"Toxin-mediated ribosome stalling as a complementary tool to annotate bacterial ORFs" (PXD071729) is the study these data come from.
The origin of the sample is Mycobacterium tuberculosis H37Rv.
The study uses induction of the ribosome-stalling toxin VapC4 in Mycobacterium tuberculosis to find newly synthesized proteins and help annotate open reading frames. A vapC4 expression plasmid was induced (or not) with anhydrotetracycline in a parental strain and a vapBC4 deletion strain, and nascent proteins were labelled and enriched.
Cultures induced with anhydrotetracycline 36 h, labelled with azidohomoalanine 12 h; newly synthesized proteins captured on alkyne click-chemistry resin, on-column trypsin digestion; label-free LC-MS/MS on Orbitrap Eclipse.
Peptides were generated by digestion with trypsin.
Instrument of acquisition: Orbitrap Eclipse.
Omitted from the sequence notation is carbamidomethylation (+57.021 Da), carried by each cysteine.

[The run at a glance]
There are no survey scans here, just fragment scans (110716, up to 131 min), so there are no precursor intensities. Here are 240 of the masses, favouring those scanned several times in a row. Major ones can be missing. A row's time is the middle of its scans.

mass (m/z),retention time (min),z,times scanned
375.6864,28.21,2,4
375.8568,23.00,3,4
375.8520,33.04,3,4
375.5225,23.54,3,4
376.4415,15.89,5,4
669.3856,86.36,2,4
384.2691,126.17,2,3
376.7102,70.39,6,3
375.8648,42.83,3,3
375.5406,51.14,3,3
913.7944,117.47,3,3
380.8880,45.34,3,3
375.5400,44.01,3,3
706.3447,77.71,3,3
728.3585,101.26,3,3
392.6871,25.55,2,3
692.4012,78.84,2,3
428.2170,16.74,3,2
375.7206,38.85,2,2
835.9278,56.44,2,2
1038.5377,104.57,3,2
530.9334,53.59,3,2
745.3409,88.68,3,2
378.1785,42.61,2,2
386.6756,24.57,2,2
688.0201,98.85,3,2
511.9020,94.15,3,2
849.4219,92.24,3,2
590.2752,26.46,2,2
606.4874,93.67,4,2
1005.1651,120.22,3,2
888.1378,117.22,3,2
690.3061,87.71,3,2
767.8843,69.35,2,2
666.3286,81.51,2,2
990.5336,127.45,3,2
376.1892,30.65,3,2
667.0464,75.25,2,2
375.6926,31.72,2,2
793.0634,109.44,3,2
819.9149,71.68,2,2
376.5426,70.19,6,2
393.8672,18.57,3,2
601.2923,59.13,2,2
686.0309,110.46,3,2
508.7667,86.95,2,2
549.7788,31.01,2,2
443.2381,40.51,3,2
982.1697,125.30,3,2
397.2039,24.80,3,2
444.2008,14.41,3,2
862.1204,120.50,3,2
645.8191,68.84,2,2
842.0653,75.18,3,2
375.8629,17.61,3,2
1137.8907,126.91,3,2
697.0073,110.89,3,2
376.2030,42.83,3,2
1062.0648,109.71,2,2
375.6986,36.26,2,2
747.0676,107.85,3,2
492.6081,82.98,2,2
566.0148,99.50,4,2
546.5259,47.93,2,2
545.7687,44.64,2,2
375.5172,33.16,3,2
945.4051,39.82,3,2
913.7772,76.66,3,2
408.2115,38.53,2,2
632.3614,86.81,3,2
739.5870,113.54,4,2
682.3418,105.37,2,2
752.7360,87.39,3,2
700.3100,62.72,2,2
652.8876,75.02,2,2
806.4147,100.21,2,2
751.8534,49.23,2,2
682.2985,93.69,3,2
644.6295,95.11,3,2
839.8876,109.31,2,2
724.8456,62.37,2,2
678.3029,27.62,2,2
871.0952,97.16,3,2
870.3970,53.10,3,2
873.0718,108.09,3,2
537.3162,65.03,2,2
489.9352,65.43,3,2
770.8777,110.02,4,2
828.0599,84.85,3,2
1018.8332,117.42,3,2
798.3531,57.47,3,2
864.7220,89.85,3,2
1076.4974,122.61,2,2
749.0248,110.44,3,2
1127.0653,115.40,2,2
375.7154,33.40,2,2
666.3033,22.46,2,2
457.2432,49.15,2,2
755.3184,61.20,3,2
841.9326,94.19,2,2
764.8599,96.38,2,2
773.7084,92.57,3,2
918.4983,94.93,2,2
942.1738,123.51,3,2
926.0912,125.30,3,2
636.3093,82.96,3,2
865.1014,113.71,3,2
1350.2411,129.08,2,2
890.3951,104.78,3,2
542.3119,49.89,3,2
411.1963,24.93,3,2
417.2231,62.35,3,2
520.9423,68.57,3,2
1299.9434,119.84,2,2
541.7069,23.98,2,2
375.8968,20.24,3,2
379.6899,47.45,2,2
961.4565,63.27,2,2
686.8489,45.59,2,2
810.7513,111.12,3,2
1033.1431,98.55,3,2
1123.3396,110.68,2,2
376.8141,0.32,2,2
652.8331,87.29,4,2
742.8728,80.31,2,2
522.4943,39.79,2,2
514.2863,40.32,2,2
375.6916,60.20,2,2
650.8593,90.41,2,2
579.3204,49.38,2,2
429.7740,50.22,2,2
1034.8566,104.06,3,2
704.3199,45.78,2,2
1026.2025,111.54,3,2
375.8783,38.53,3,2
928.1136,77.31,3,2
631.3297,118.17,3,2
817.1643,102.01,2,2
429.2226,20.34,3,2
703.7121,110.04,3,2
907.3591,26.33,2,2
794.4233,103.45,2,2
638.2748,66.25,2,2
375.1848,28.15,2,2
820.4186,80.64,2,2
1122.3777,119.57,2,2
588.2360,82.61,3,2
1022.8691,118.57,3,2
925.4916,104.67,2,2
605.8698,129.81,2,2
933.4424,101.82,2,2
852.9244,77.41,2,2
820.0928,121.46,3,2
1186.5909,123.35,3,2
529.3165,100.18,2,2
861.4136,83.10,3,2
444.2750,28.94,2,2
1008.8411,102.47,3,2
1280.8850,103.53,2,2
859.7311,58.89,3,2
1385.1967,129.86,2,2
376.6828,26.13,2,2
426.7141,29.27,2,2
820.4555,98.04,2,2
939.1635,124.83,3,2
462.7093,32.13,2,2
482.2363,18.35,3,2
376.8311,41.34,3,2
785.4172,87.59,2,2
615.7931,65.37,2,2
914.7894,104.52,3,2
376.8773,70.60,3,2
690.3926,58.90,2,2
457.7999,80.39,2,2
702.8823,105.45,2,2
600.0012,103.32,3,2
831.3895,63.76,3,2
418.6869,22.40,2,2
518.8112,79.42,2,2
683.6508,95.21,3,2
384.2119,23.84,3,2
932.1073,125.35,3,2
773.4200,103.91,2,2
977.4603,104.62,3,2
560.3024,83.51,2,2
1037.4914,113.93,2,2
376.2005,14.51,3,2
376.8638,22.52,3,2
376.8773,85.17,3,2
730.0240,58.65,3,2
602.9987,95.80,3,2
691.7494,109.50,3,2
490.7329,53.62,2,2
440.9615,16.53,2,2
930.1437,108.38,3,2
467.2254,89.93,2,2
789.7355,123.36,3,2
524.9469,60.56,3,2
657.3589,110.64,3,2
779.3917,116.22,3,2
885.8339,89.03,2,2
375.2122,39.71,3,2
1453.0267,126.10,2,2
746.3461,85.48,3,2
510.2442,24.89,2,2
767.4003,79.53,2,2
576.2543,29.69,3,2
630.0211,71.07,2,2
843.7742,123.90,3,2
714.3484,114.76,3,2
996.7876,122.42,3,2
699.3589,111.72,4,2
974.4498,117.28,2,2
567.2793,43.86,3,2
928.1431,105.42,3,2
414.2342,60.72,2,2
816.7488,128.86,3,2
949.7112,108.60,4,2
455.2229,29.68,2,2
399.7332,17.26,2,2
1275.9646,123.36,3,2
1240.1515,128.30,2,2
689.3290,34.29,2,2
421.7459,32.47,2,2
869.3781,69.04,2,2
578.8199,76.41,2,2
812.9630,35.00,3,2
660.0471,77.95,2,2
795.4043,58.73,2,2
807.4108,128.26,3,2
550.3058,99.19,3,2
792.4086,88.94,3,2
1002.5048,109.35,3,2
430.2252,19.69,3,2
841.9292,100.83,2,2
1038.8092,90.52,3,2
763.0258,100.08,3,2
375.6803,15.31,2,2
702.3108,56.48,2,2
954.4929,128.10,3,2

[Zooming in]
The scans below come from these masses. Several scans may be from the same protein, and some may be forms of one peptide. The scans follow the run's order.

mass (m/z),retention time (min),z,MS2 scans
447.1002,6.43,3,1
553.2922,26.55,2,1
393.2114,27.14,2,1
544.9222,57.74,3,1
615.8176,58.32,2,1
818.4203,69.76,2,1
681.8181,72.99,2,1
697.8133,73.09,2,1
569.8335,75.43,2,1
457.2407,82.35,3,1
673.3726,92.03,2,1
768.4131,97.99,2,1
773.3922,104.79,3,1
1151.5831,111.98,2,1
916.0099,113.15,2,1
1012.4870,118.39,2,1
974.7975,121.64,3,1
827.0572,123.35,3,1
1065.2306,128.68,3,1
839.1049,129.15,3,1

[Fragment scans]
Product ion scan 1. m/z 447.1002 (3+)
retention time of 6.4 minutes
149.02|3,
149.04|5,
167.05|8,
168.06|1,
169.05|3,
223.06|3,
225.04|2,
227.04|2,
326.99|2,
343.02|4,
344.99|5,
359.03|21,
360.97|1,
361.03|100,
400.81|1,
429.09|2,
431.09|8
Proposed peptides: not identified

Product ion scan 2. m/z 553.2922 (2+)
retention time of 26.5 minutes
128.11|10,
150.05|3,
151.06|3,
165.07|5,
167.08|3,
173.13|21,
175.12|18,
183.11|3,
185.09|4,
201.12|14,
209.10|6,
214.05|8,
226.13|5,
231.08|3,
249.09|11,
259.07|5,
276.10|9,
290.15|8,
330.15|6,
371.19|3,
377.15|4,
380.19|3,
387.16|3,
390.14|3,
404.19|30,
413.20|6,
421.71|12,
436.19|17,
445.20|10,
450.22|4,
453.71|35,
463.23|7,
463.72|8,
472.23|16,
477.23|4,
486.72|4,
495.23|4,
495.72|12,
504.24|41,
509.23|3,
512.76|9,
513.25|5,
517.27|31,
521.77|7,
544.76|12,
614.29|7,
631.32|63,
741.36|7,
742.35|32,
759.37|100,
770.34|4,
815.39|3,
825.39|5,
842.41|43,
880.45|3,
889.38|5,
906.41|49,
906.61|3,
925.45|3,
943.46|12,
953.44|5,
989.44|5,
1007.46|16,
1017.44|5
Proposed peptides: no peptide assigned
Some peaks fit a peptide that may have been co-isolated: VTM[+15.9949]QNLNDR (2+), giving y1 (175.12), b2 (201.12), y2 (290.15), y3 (404.19), y4 (517.27), y5 (631.32), y6 (759.37), y7 (906.41), y8 (1007.46)

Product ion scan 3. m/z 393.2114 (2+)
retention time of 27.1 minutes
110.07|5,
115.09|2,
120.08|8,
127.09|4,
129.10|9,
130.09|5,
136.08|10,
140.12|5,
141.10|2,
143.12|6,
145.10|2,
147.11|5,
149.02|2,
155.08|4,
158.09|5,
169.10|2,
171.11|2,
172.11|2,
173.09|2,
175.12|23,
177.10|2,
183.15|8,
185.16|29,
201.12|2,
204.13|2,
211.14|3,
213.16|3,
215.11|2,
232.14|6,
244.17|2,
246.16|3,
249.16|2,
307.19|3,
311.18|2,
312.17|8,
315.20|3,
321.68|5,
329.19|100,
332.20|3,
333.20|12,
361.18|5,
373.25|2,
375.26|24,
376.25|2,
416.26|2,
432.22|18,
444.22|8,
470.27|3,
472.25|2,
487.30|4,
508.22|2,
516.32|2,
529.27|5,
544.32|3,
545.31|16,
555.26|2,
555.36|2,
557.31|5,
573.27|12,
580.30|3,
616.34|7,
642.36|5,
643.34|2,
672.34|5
Proposed peptides:
- LVEDPGR (secure)
Annotated peaks: internal PG-CO (127.09), internal PG (155.08), y1-NH3 (158.09), y1 (175.12), a2 (185.16), b2 (213.16), y2-NH3 (215.11), y2 (232.14), y3-H2O (311.18), y3-NH3 (312.17), y3 (329.19), y4 (444.22), y5-H2O (555.26), y5 (573.27), y6 (672.34)

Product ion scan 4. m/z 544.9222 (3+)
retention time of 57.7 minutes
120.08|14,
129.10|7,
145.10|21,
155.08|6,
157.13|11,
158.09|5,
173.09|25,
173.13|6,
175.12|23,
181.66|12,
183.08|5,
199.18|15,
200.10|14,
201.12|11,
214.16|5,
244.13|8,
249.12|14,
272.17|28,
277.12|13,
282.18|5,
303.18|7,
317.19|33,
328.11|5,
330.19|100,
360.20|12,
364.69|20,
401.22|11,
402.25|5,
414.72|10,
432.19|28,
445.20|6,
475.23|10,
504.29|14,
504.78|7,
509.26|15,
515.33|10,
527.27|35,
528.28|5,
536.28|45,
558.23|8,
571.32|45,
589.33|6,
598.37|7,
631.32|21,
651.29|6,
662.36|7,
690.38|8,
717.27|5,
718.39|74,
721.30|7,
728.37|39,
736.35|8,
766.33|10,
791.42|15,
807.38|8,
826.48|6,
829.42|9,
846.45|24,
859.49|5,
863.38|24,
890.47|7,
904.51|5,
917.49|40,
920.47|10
Proposed peptides:
- FEVTEDPSPGVDGQR (secure)
Annotated peaks: F immonium (120.08), y1-NH3 (158.09), y1 (175.12), a2 (249.12), b2 (277.12), y2 (303.18), y3 (360.20), y7^2 (364.69), y4 (475.23), y6 (631.32), b6 (721.30), y7 (728.37)

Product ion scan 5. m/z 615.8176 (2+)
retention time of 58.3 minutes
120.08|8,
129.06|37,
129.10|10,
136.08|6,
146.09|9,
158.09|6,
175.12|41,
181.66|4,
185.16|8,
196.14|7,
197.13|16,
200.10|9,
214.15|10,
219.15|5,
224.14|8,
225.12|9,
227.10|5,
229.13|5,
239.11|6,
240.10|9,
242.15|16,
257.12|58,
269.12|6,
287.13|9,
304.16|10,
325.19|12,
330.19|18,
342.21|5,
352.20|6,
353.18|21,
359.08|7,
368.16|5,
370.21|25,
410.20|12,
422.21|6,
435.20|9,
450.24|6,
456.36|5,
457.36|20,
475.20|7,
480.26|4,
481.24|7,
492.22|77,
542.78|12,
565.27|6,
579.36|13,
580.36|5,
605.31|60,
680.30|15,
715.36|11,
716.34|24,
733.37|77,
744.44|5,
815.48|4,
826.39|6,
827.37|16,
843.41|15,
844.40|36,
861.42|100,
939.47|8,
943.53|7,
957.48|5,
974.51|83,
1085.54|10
Proposed peptides:
- GAQLQQLGMER (secure)
Annotated peaks: b2 (129.06), y1-NH3 (158.09), y1 (175.12), internal AQ (200.10), internal QL-CO (214.15), a3 (229.13), b3-H2O (239.11), b3-NH3 (240.10), internal QL (242.15), b3 (257.12), y2-NH3 (287.13), y2 (304.16), a4 (342.21), b4-H2O (352.20), b4-NH3 (353.18), b4 (370.21), y7-H2O^2 (422.21), y3 (435.20), y4-NH3 (475.20), b5-H2O (480.26), b5-NH3 (481.24), y4 (492.22), y9-H2O^2 (542.78), y5 (605.31), y6-H2O (715.36), y6-NH3 (716.34), y6 (733.37), y7-H2O (843.41), y7-NH3 (844.40), y7 (861.42), y8-NH3 (957.48), y8 (974.51), y9-NH3 (1085.54)

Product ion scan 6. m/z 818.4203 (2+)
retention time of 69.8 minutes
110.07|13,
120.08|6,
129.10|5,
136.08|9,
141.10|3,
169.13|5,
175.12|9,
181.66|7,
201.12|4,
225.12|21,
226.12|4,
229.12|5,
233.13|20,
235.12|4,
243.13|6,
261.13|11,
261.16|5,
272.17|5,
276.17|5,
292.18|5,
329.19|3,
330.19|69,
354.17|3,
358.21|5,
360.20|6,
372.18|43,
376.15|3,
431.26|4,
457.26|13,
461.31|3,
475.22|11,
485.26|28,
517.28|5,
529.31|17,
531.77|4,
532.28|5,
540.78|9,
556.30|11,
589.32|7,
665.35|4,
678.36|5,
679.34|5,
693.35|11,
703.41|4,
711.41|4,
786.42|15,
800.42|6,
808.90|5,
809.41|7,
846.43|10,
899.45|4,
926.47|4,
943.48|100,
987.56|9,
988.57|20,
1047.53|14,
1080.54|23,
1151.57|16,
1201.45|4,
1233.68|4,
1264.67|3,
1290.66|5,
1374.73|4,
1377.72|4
Proposed peptides:
- [+42.0106]-TVELAHPSTEPLGSR (secure)
Annotated peaks: H immonium (110.07), y1 (175.12), internal VE-CO (201.12), b2-H2O (225.12), internal VE (229.12), internal HP (235.12), b2 (243.13), b3-H2O (354.17), b3 (372.18), b4 (485.26), y5 (529.31), y10-H2O^2 (531.77), y10-H2O^2+i (532.28), y10^2 (540.78), b5 (556.30), b6 (693.35), prec-H2O^2 (809.41), y8 (846.43), y9-NH3 (926.47), y9 (943.48), y10 (1080.54), y11 (1151.57), y12 (1264.67)

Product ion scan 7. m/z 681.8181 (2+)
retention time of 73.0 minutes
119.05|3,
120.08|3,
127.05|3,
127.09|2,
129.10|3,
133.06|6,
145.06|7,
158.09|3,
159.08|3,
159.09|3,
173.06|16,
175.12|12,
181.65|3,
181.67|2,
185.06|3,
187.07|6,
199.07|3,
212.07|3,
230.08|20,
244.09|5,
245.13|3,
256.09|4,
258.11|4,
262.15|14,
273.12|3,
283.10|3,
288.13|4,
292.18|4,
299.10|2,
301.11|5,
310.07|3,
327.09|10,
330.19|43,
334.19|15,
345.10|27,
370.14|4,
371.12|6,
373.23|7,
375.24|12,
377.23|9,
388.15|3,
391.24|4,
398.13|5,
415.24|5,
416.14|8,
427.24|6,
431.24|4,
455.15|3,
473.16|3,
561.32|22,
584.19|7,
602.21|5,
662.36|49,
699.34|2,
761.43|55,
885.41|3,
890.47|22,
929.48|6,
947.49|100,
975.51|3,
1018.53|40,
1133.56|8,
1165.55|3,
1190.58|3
Proposed peptides:
- DGGDAGEVTWLSR (secure)
Annotated peaks: a2 (145.06), y1-NH3 (158.09), internal DA-CO (159.08), W immonium (159.09), b2 (173.06), y1 (175.12), internal DA (187.07), b3-H2O (212.07), b3 (230.08), internal GDA (244.09), y2-NH3 (245.13), internal AGE (258.11), y2 (262.15), internal TW (288.13), internal GGDA (301.11), b4-H2O (327.09), b4 (345.10), y3 (375.24), a5 (388.15), b5-H2O (398.13), b5 (416.14), b6-H2O (455.15), b6 (473.16), y4 (561.32), b7-H2O (584.19), b7 (602.21), y5 (662.36), y6 (761.43), y7 (890.47), y8 (947.49), y9 (1018.53), y10 (1133.56), y11 (1190.58)

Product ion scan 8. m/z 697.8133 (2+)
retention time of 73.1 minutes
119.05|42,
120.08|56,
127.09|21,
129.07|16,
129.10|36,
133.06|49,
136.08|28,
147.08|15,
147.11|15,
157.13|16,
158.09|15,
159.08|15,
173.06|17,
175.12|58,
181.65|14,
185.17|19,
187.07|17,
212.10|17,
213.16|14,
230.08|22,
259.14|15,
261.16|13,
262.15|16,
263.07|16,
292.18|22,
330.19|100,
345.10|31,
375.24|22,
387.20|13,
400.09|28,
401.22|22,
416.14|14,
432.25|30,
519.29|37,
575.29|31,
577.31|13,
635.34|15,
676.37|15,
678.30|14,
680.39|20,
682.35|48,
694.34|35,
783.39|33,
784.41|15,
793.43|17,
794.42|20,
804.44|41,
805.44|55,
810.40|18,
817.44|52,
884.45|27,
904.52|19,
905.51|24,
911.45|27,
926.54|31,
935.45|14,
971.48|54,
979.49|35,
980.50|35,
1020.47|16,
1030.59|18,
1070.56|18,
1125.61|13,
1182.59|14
Against scan 7, this peptide measures about 31.99 Da heavier. Recurring here: that scan's b2, b3, b4, b5, y1, y2 and y3. Shifted by that mass: scan 7's y5 to 694.34, y6 to 793.43, y8 to 979.49.
Proposed peptides:
- DGGDAGEVTW[+31.9898]LSR (probable)
Annotated peaks: y1-NH3 (158.09), b2 (173.06), y1 (175.12), b3 (230.08), y2 (262.15), b4 (345.10), y3 (375.24), b5 (416.14), y4-H2O (575.29), y5 (694.34), y6 (793.43), y8 (979.49), y8+i (980.50)

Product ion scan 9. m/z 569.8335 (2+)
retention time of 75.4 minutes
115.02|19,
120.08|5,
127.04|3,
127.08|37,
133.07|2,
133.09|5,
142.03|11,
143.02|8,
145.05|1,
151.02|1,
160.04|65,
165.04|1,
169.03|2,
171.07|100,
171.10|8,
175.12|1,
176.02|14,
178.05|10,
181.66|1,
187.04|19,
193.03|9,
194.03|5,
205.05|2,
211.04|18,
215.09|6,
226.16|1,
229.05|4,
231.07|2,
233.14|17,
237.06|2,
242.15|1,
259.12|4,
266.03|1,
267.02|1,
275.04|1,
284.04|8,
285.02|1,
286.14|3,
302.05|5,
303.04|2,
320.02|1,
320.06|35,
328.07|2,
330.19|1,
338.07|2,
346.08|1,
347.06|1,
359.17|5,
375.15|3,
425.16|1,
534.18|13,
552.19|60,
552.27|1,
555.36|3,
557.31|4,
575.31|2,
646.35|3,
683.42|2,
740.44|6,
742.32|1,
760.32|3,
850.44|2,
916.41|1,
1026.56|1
Proposed peptides:
- LGDLGGAPAVLR (probable)
Annotated peaks: y1 (175.12), b3 (286.14), y5 (555.36), y7 (683.42), y8 (740.44)
Likely co-fragmented peptide: TGHTTFDVGFANTAAAK (3+), giving y6 (575.31), y7 (646.35), b7 (760.32), y9 (850.44)

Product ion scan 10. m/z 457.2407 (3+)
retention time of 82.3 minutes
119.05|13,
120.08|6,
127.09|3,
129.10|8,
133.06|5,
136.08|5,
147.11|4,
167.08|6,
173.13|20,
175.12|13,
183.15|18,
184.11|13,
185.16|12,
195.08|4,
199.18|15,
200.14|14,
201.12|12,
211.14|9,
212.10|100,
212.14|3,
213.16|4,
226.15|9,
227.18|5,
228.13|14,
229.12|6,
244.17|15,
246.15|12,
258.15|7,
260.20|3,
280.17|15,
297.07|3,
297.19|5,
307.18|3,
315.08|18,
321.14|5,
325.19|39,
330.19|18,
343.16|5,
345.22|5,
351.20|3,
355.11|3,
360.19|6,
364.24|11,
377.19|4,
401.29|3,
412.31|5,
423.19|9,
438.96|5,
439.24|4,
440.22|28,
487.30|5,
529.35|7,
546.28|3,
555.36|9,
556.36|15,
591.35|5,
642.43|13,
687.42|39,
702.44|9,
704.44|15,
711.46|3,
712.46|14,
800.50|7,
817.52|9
Proposed peptides: no reliable match

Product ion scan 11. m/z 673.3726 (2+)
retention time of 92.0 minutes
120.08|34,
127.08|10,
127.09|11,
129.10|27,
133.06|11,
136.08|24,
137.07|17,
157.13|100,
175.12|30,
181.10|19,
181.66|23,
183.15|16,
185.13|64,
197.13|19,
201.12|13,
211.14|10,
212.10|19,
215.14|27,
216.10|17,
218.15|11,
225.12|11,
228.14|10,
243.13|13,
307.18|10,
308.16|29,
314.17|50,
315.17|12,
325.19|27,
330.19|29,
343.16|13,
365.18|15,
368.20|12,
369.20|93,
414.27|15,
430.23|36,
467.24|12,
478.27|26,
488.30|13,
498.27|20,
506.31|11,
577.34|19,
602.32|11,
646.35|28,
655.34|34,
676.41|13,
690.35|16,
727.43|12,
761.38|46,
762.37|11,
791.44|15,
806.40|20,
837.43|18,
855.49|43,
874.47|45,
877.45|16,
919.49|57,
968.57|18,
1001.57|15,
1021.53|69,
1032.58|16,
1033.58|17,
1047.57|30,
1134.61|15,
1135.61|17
Proposed peptides:
- ALEIGADVVLM[+15.9949]AK (secure)
Annotated peaks: y1-H2O (129.10), a2 (157.13), b2 (185.13), y2-NH3 (201.12), y2 (218.15), b3 (314.17), y6-NH3^2 (330.19), internal GADV (343.16), y3 (365.18), y4-CH4SO (414.27), y4 (478.27), y5 (577.34), y6 (676.41), y7 (791.44), y9-CH4SO (855.49), y9 (919.49), y10 (1032.58), y10+i (1033.58)
Likely co-fragmented peptide: NPLFLDEQLTR (2+), giving y1 (175.12), b2 (212.10), b3 (325.19), y5 (646.35), y6 (761.38), y7 (874.47), y8 (1021.53), y9 (1134.61)

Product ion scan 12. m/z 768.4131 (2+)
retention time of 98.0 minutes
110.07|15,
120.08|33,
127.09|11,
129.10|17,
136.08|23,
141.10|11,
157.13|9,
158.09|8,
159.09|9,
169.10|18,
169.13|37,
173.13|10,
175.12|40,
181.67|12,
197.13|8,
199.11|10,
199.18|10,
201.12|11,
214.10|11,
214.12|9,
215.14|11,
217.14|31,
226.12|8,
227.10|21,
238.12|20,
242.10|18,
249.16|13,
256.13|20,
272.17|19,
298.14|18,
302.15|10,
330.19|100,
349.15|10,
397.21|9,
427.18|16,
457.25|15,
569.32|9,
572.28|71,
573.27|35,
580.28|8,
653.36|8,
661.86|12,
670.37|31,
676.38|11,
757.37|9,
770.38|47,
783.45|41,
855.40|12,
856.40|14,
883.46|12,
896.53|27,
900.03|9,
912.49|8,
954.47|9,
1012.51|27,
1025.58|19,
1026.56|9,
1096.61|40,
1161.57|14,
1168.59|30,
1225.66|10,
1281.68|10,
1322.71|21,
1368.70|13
Proposed peptides:
- VNPEAELLTAVSHR (secure)
Annotated peaks: H immonium (110.07), y1-NH3 (158.09), y1 (175.12), b2 (214.12), internal PEA (298.14), internal PEAE (427.18), y5 (569.32), internal PEAELL (653.36), y12^2 (661.86), y6 (670.37), y7 (783.45), y8 (896.53), y9 (1025.58), y10 (1096.61), y11 (1225.66), y12 (1322.71)
Likely co-fragmented peptide: IMGASITSDGFHMVAPDPNGER (3+), giving b3 (302.15), y5 (572.28), y8 (855.40), y9 (954.47)

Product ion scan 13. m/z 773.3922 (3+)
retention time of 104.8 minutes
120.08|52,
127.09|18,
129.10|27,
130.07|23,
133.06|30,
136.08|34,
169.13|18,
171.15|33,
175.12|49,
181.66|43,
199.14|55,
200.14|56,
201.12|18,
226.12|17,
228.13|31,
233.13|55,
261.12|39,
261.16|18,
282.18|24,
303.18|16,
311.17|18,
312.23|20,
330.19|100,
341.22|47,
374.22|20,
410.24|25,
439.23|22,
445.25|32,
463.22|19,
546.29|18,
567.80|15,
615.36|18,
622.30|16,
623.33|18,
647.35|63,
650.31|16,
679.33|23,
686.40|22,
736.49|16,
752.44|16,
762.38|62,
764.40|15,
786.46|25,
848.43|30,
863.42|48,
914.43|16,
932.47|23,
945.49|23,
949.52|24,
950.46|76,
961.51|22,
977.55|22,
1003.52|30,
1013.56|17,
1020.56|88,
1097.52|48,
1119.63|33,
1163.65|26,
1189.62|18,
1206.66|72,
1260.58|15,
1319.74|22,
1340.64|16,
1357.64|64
Proposed peptides:
- VVIFGAGM[+15.9949]GLPYFSTDTTAAQR (probable)
Annotated peaks: F immonium (120.08), Y immonium (136.08), a2 (171.15), y1 (175.12), b2 (199.14), y2 (303.18), b3 (312.23), y3 (374.22), y4 (445.25), y5 (546.29), y6 (647.35), y12^2 (679.33), y7 (762.38), b9 (848.43), y8 (863.42), y9 (950.46), b10 (961.51), y10 (1097.52), y11 (1260.58), y12 (1357.64)

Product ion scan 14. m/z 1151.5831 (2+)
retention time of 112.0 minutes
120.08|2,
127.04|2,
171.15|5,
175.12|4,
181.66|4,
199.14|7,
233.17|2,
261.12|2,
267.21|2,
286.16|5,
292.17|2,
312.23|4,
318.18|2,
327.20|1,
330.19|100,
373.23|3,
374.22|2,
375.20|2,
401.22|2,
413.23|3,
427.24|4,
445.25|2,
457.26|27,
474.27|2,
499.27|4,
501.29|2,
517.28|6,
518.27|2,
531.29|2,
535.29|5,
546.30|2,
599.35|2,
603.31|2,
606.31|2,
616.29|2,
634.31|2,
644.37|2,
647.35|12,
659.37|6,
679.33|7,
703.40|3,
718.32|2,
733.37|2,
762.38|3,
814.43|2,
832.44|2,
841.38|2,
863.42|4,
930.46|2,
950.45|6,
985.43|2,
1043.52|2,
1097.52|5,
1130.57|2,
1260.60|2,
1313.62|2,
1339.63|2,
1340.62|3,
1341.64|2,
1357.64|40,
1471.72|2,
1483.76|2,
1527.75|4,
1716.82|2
Relative to scan 13, this peptide measures about 16.00 Da lighter. Recurring here: that scan's y6, y7, y8, y9, y10, y11, y12 and y12^2. Moved by the same mass: scan 13's b9 to 832.44.
Proposed peptides:
- VVIFGAGMGLPYFSTDTTAAQR (secure)
Annotated peaks: F immonium (120.08), a2 (171.15), y1 (175.12), b2 (199.14), b3 (312.23), internal IFG (318.18), y3 (374.22), y4-H2O (427.24), y4 (445.25), y5 (546.30), b7 (644.37), y6 (647.35), y12^2 (679.33), y7 (762.38), b9-H2O (814.43), b9 (832.44), y8 (863.42), y9 (950.45), y10 (1097.52), y11 (1260.60), y12-H2O (1339.63), y12-NH3 (1340.62), y12 (1357.64), y14 (1527.75)

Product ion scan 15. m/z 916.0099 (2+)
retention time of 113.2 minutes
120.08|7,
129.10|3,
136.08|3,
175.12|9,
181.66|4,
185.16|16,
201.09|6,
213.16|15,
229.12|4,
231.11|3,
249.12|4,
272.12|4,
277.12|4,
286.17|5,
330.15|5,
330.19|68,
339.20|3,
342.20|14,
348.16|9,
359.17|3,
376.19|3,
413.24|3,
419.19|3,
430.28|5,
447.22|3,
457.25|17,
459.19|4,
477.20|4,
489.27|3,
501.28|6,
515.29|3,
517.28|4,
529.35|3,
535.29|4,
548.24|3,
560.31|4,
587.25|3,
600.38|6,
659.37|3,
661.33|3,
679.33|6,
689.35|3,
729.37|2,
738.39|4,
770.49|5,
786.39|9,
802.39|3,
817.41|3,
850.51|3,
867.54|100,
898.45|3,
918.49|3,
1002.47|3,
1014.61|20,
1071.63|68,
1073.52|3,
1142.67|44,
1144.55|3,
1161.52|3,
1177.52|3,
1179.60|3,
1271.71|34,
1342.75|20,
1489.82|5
Proposed peptides:
- LVEFAEAGFPGLAVAAIR (secure)
Annotated peaks: F immonium (120.08), y1 (175.12), a2 (185.16), internal AE (201.09), b2 (213.16), internal VE (229.12), internal EF-CO (249.12), internal AEA (272.12), internal EF (277.12), internal EFA-H2O (330.15), internal PGLA (339.20), b3 (342.20), internal EFA (348.16), internal GFPG (359.17), internal VEF (376.19), internal FAEA (419.19), y4 (430.28), internal VEFA (447.22), internal EFAE (477.20), b4 (489.27), y5 (529.35), b5 (560.31), y6 (600.38), b6 (689.35), y8 (770.49), b8 (817.41), y9-NH3 (850.51), y9 (867.54), y10 (1014.61), y11 (1071.63), y12 (1142.67), y13 (1271.71), y14 (1342.75), y15 (1489.82)

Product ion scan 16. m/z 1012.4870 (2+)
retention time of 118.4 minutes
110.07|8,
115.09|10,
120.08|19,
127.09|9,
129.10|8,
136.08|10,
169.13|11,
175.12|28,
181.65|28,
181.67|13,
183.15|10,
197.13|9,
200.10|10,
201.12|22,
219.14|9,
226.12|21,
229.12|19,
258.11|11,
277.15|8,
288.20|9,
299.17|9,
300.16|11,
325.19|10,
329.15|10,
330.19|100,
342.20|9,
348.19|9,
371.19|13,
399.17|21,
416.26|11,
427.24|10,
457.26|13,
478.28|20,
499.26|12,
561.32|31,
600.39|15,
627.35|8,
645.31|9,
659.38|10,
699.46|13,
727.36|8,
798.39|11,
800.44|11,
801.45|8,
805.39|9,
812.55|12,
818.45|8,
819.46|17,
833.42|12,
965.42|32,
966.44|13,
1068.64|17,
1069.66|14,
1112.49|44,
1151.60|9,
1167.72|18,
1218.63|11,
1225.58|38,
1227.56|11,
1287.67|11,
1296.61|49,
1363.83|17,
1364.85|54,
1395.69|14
Proposed peptides:
- DLAQAEVALFCEDMAALR with an M+1 precursor (secure)
Annotated peaks: F immonium (120.08), y1 (175.12), a2 (201.12), b2 (229.12), y2 (288.20), b3 (300.16), internal QAE (329.15), internal AEVA (371.19), b5 (499.26), y5 (561.32), b7 (727.36), b8 (798.39), y7 (805.39), y8 (965.42), y9 (1112.49), y10 (1225.58), y11 (1296.61), y12 (1395.69)

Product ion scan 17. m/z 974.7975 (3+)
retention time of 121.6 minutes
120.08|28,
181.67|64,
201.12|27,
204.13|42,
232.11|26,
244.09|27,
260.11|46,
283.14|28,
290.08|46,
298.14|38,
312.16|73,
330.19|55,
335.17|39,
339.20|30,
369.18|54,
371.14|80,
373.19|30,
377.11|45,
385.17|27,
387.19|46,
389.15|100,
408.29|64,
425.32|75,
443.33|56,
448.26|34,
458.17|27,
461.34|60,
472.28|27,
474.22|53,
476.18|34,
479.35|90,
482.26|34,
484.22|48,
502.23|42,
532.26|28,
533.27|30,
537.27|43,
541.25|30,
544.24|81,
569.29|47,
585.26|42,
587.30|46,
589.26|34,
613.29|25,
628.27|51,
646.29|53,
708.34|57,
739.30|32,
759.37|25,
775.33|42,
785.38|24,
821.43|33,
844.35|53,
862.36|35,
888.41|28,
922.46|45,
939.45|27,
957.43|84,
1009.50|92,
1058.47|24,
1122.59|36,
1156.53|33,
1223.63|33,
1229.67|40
Proposed peptides:
- VDASGNPETGEVGINEETLSTLMELMGK with an M+1 precursor (probable)
Annotated peaks: y2 (204.13), y3 (335.17), y4 (448.26), b6 (544.24), y6 (708.34), y7 (821.43), y8 (922.46), y9 (1009.50), y10 (1122.59), b12 (1156.53), y11 (1223.63)

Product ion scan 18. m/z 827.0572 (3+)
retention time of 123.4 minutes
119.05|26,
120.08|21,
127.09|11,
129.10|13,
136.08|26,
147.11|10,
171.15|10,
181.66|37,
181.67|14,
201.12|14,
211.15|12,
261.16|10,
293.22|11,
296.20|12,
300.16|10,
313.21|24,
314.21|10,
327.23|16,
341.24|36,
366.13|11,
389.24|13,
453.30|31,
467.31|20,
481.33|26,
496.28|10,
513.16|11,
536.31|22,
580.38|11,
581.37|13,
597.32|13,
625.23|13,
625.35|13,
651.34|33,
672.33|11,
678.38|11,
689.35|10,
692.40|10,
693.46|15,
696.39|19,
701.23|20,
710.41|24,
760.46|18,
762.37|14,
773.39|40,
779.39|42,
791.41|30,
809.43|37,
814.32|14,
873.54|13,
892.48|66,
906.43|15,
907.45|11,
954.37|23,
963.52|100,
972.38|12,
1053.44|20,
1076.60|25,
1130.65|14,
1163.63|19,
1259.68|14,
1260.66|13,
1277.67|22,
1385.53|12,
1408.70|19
Proposed peptides:
- SDYM[+15.9949]GMLGTVMNSLALQDFLEK (favoured)
- SDYMGM[+15.9949]LGTVMNSLALQDFLEK (outside chance)
Annotated peaks (first sequence): F immonium (120.08), y1-H2O (129.10), Y immonium (136.08), y1 (147.11), internal TV (201.12), b3 (366.13), y3 (389.24), y4 (536.31), y5 (651.34), b6 (701.23), y6-NH3 (762.37), y6 (779.39), b7 (814.32), y7 (892.48), b9-H2O (954.37), y8 (963.52), b9 (972.38), b10-H2O (1053.44), y9 (1076.60), y10 (1163.63), y11 (1277.67)

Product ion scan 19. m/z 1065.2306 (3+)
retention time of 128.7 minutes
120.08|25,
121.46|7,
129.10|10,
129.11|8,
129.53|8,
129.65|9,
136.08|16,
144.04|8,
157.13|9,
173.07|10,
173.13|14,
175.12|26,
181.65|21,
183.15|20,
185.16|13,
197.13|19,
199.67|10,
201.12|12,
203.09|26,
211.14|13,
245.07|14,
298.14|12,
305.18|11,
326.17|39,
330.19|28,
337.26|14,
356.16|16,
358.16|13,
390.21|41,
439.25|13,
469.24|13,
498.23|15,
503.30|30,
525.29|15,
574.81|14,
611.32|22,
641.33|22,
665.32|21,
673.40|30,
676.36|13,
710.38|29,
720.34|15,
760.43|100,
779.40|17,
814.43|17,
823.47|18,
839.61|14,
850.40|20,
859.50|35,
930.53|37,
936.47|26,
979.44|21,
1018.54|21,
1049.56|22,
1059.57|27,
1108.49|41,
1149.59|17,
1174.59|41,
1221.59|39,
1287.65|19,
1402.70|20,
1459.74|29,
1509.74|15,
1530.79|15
Proposed peptides:
- MAVPIDLPSGQQLVLTAGDLDEAVSGLLTNR (probable)
Annotated peaks: R immonium (129.11), y1 (175.12), b2 (203.09), internal PID (326.17), y3 (390.21), internal PIDL (439.25), internal PSGQQ (498.23), y4 (503.30), internal PSGQQL (611.32), y6 (673.40), y7 (760.43), y8 (859.50), y9 (930.53), y10 (1059.57), y11 (1174.59), y13 (1402.70), y14 (1459.74), y15 (1530.79)

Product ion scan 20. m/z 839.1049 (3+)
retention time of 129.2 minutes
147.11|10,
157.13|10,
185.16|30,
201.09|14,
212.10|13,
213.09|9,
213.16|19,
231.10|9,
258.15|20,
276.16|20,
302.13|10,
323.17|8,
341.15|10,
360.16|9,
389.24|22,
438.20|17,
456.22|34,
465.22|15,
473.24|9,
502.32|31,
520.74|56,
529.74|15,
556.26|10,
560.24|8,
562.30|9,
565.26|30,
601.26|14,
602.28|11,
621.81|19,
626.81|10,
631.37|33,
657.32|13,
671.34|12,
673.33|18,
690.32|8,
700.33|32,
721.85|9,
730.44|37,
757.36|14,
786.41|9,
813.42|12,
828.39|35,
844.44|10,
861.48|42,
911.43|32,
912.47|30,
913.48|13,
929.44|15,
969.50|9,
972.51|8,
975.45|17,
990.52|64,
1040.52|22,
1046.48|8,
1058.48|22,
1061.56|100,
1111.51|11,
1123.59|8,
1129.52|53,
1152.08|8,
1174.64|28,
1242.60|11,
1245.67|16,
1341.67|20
Proposed peptides:
- VLPPQDYVGATEAIAEMVELIEK (secure)
Annotated peaks: y1 (147.11), a2 (185.16), internal EA (201.09), internal TE-H2O (213.09), b2 (213.16), internal TE (231.10), y2-H2O (258.15), y2 (276.16), internal ATE (302.13), internal PPQ (323.17), internal PQD (341.15), internal EMV (360.16), y3 (389.24), internal PPQD (438.20), internal MVEL (473.24), y4 (502.32), internal PPQDY (601.26), y5 (631.37), internal PPQDYV (700.33), y6 (730.44), b7 (813.42), y7 (861.48), b9 (969.50), y8-H2O (972.51), y8 (990.52), y9 (1061.56), b11-H2O (1123.59), y21^2 (1152.08), y10 (1174.64), y11 (1245.67), b13 (1341.67)

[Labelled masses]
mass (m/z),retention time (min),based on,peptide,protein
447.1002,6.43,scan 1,no label,-
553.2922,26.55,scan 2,no label,-
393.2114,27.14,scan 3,LVEDPGR,cyp141
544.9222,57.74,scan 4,FEVTEDPSPGVDGQR,DUF3145 domain-containing protein (O53530)
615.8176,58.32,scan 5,GAQLQQLGMER,pyrH
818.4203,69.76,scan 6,[+42.0106]-TVELAHPSTEPLGSR,Possible conserved membrane protein (P96258)
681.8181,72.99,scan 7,DGGDAGEVTWLSR,DUF3145 domain-containing protein (O53530)
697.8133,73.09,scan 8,DGGDAGEVTW[+31.9898]LSR,DUF3145 domain-containing protein (O53530)
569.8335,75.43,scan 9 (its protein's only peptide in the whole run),LGDLGGAPAVLR,pabB (rests on one peptide)
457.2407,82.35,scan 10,no label,-
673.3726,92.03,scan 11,ALEIGADVVLM[+15.9949]AK,pyrH
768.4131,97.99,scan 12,VNPEAELLTAVSHR,pyrH
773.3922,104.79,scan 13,VVIFGAGM[+15.9949]GLPYFSTDTTAAQR,pyrH
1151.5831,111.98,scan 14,VVIFGAGMGLPYFSTDTTAAQR,pyrH
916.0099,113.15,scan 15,LVEFAEAGFPGLAVAAIR,Conserved protein (P95270)
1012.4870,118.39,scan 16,DLAQAEVALFCEDMAALR with an M+1 precursor,mshC
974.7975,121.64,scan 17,VDASGNPETGEVGINEETLSTLMELMGK with an M+1 precursor,lpqM
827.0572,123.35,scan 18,SDYM[+15.9949]GMLGTVMNSLALQDFLEK (site uncertain),pyrH
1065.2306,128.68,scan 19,MAVPIDLPSGQQLVLTAGDLDEAVSGLLTNR,lpqM
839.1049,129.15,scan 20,VLPPQDYVGATEAIAEMVELIEK,mshC

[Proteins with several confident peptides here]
- Scans 4, 7 and 8: 2 peptides of DUF3145 domain-containing protein (Rv2256c, O53530). These scans cover residues 89-103 and 162-174 of its 177 residues.
- Scans 5, 11, 12, 13, 14 and 18: 5 peptides of Uridylate kinase (pyrH, P9WHK5). These scans cover residues 83-93, 96-117, 151-185 and 197-210 of its 261 residues.
- Scans 16 and 20: 2 peptides of L-cysteine:1D-myo-inositol 2-amino-2-deoxy-alpha-D-glucopyranoside ligase (mshC, P9WJM9). These scans cover residues 102-142 of its 414 residues.
- Scans 17 and 19: 2 peptides of Possible lipoprotein peptidase LpqM (lpqM, P96265). These scans cover residues 300-327 and 430-460 of its 498 residues.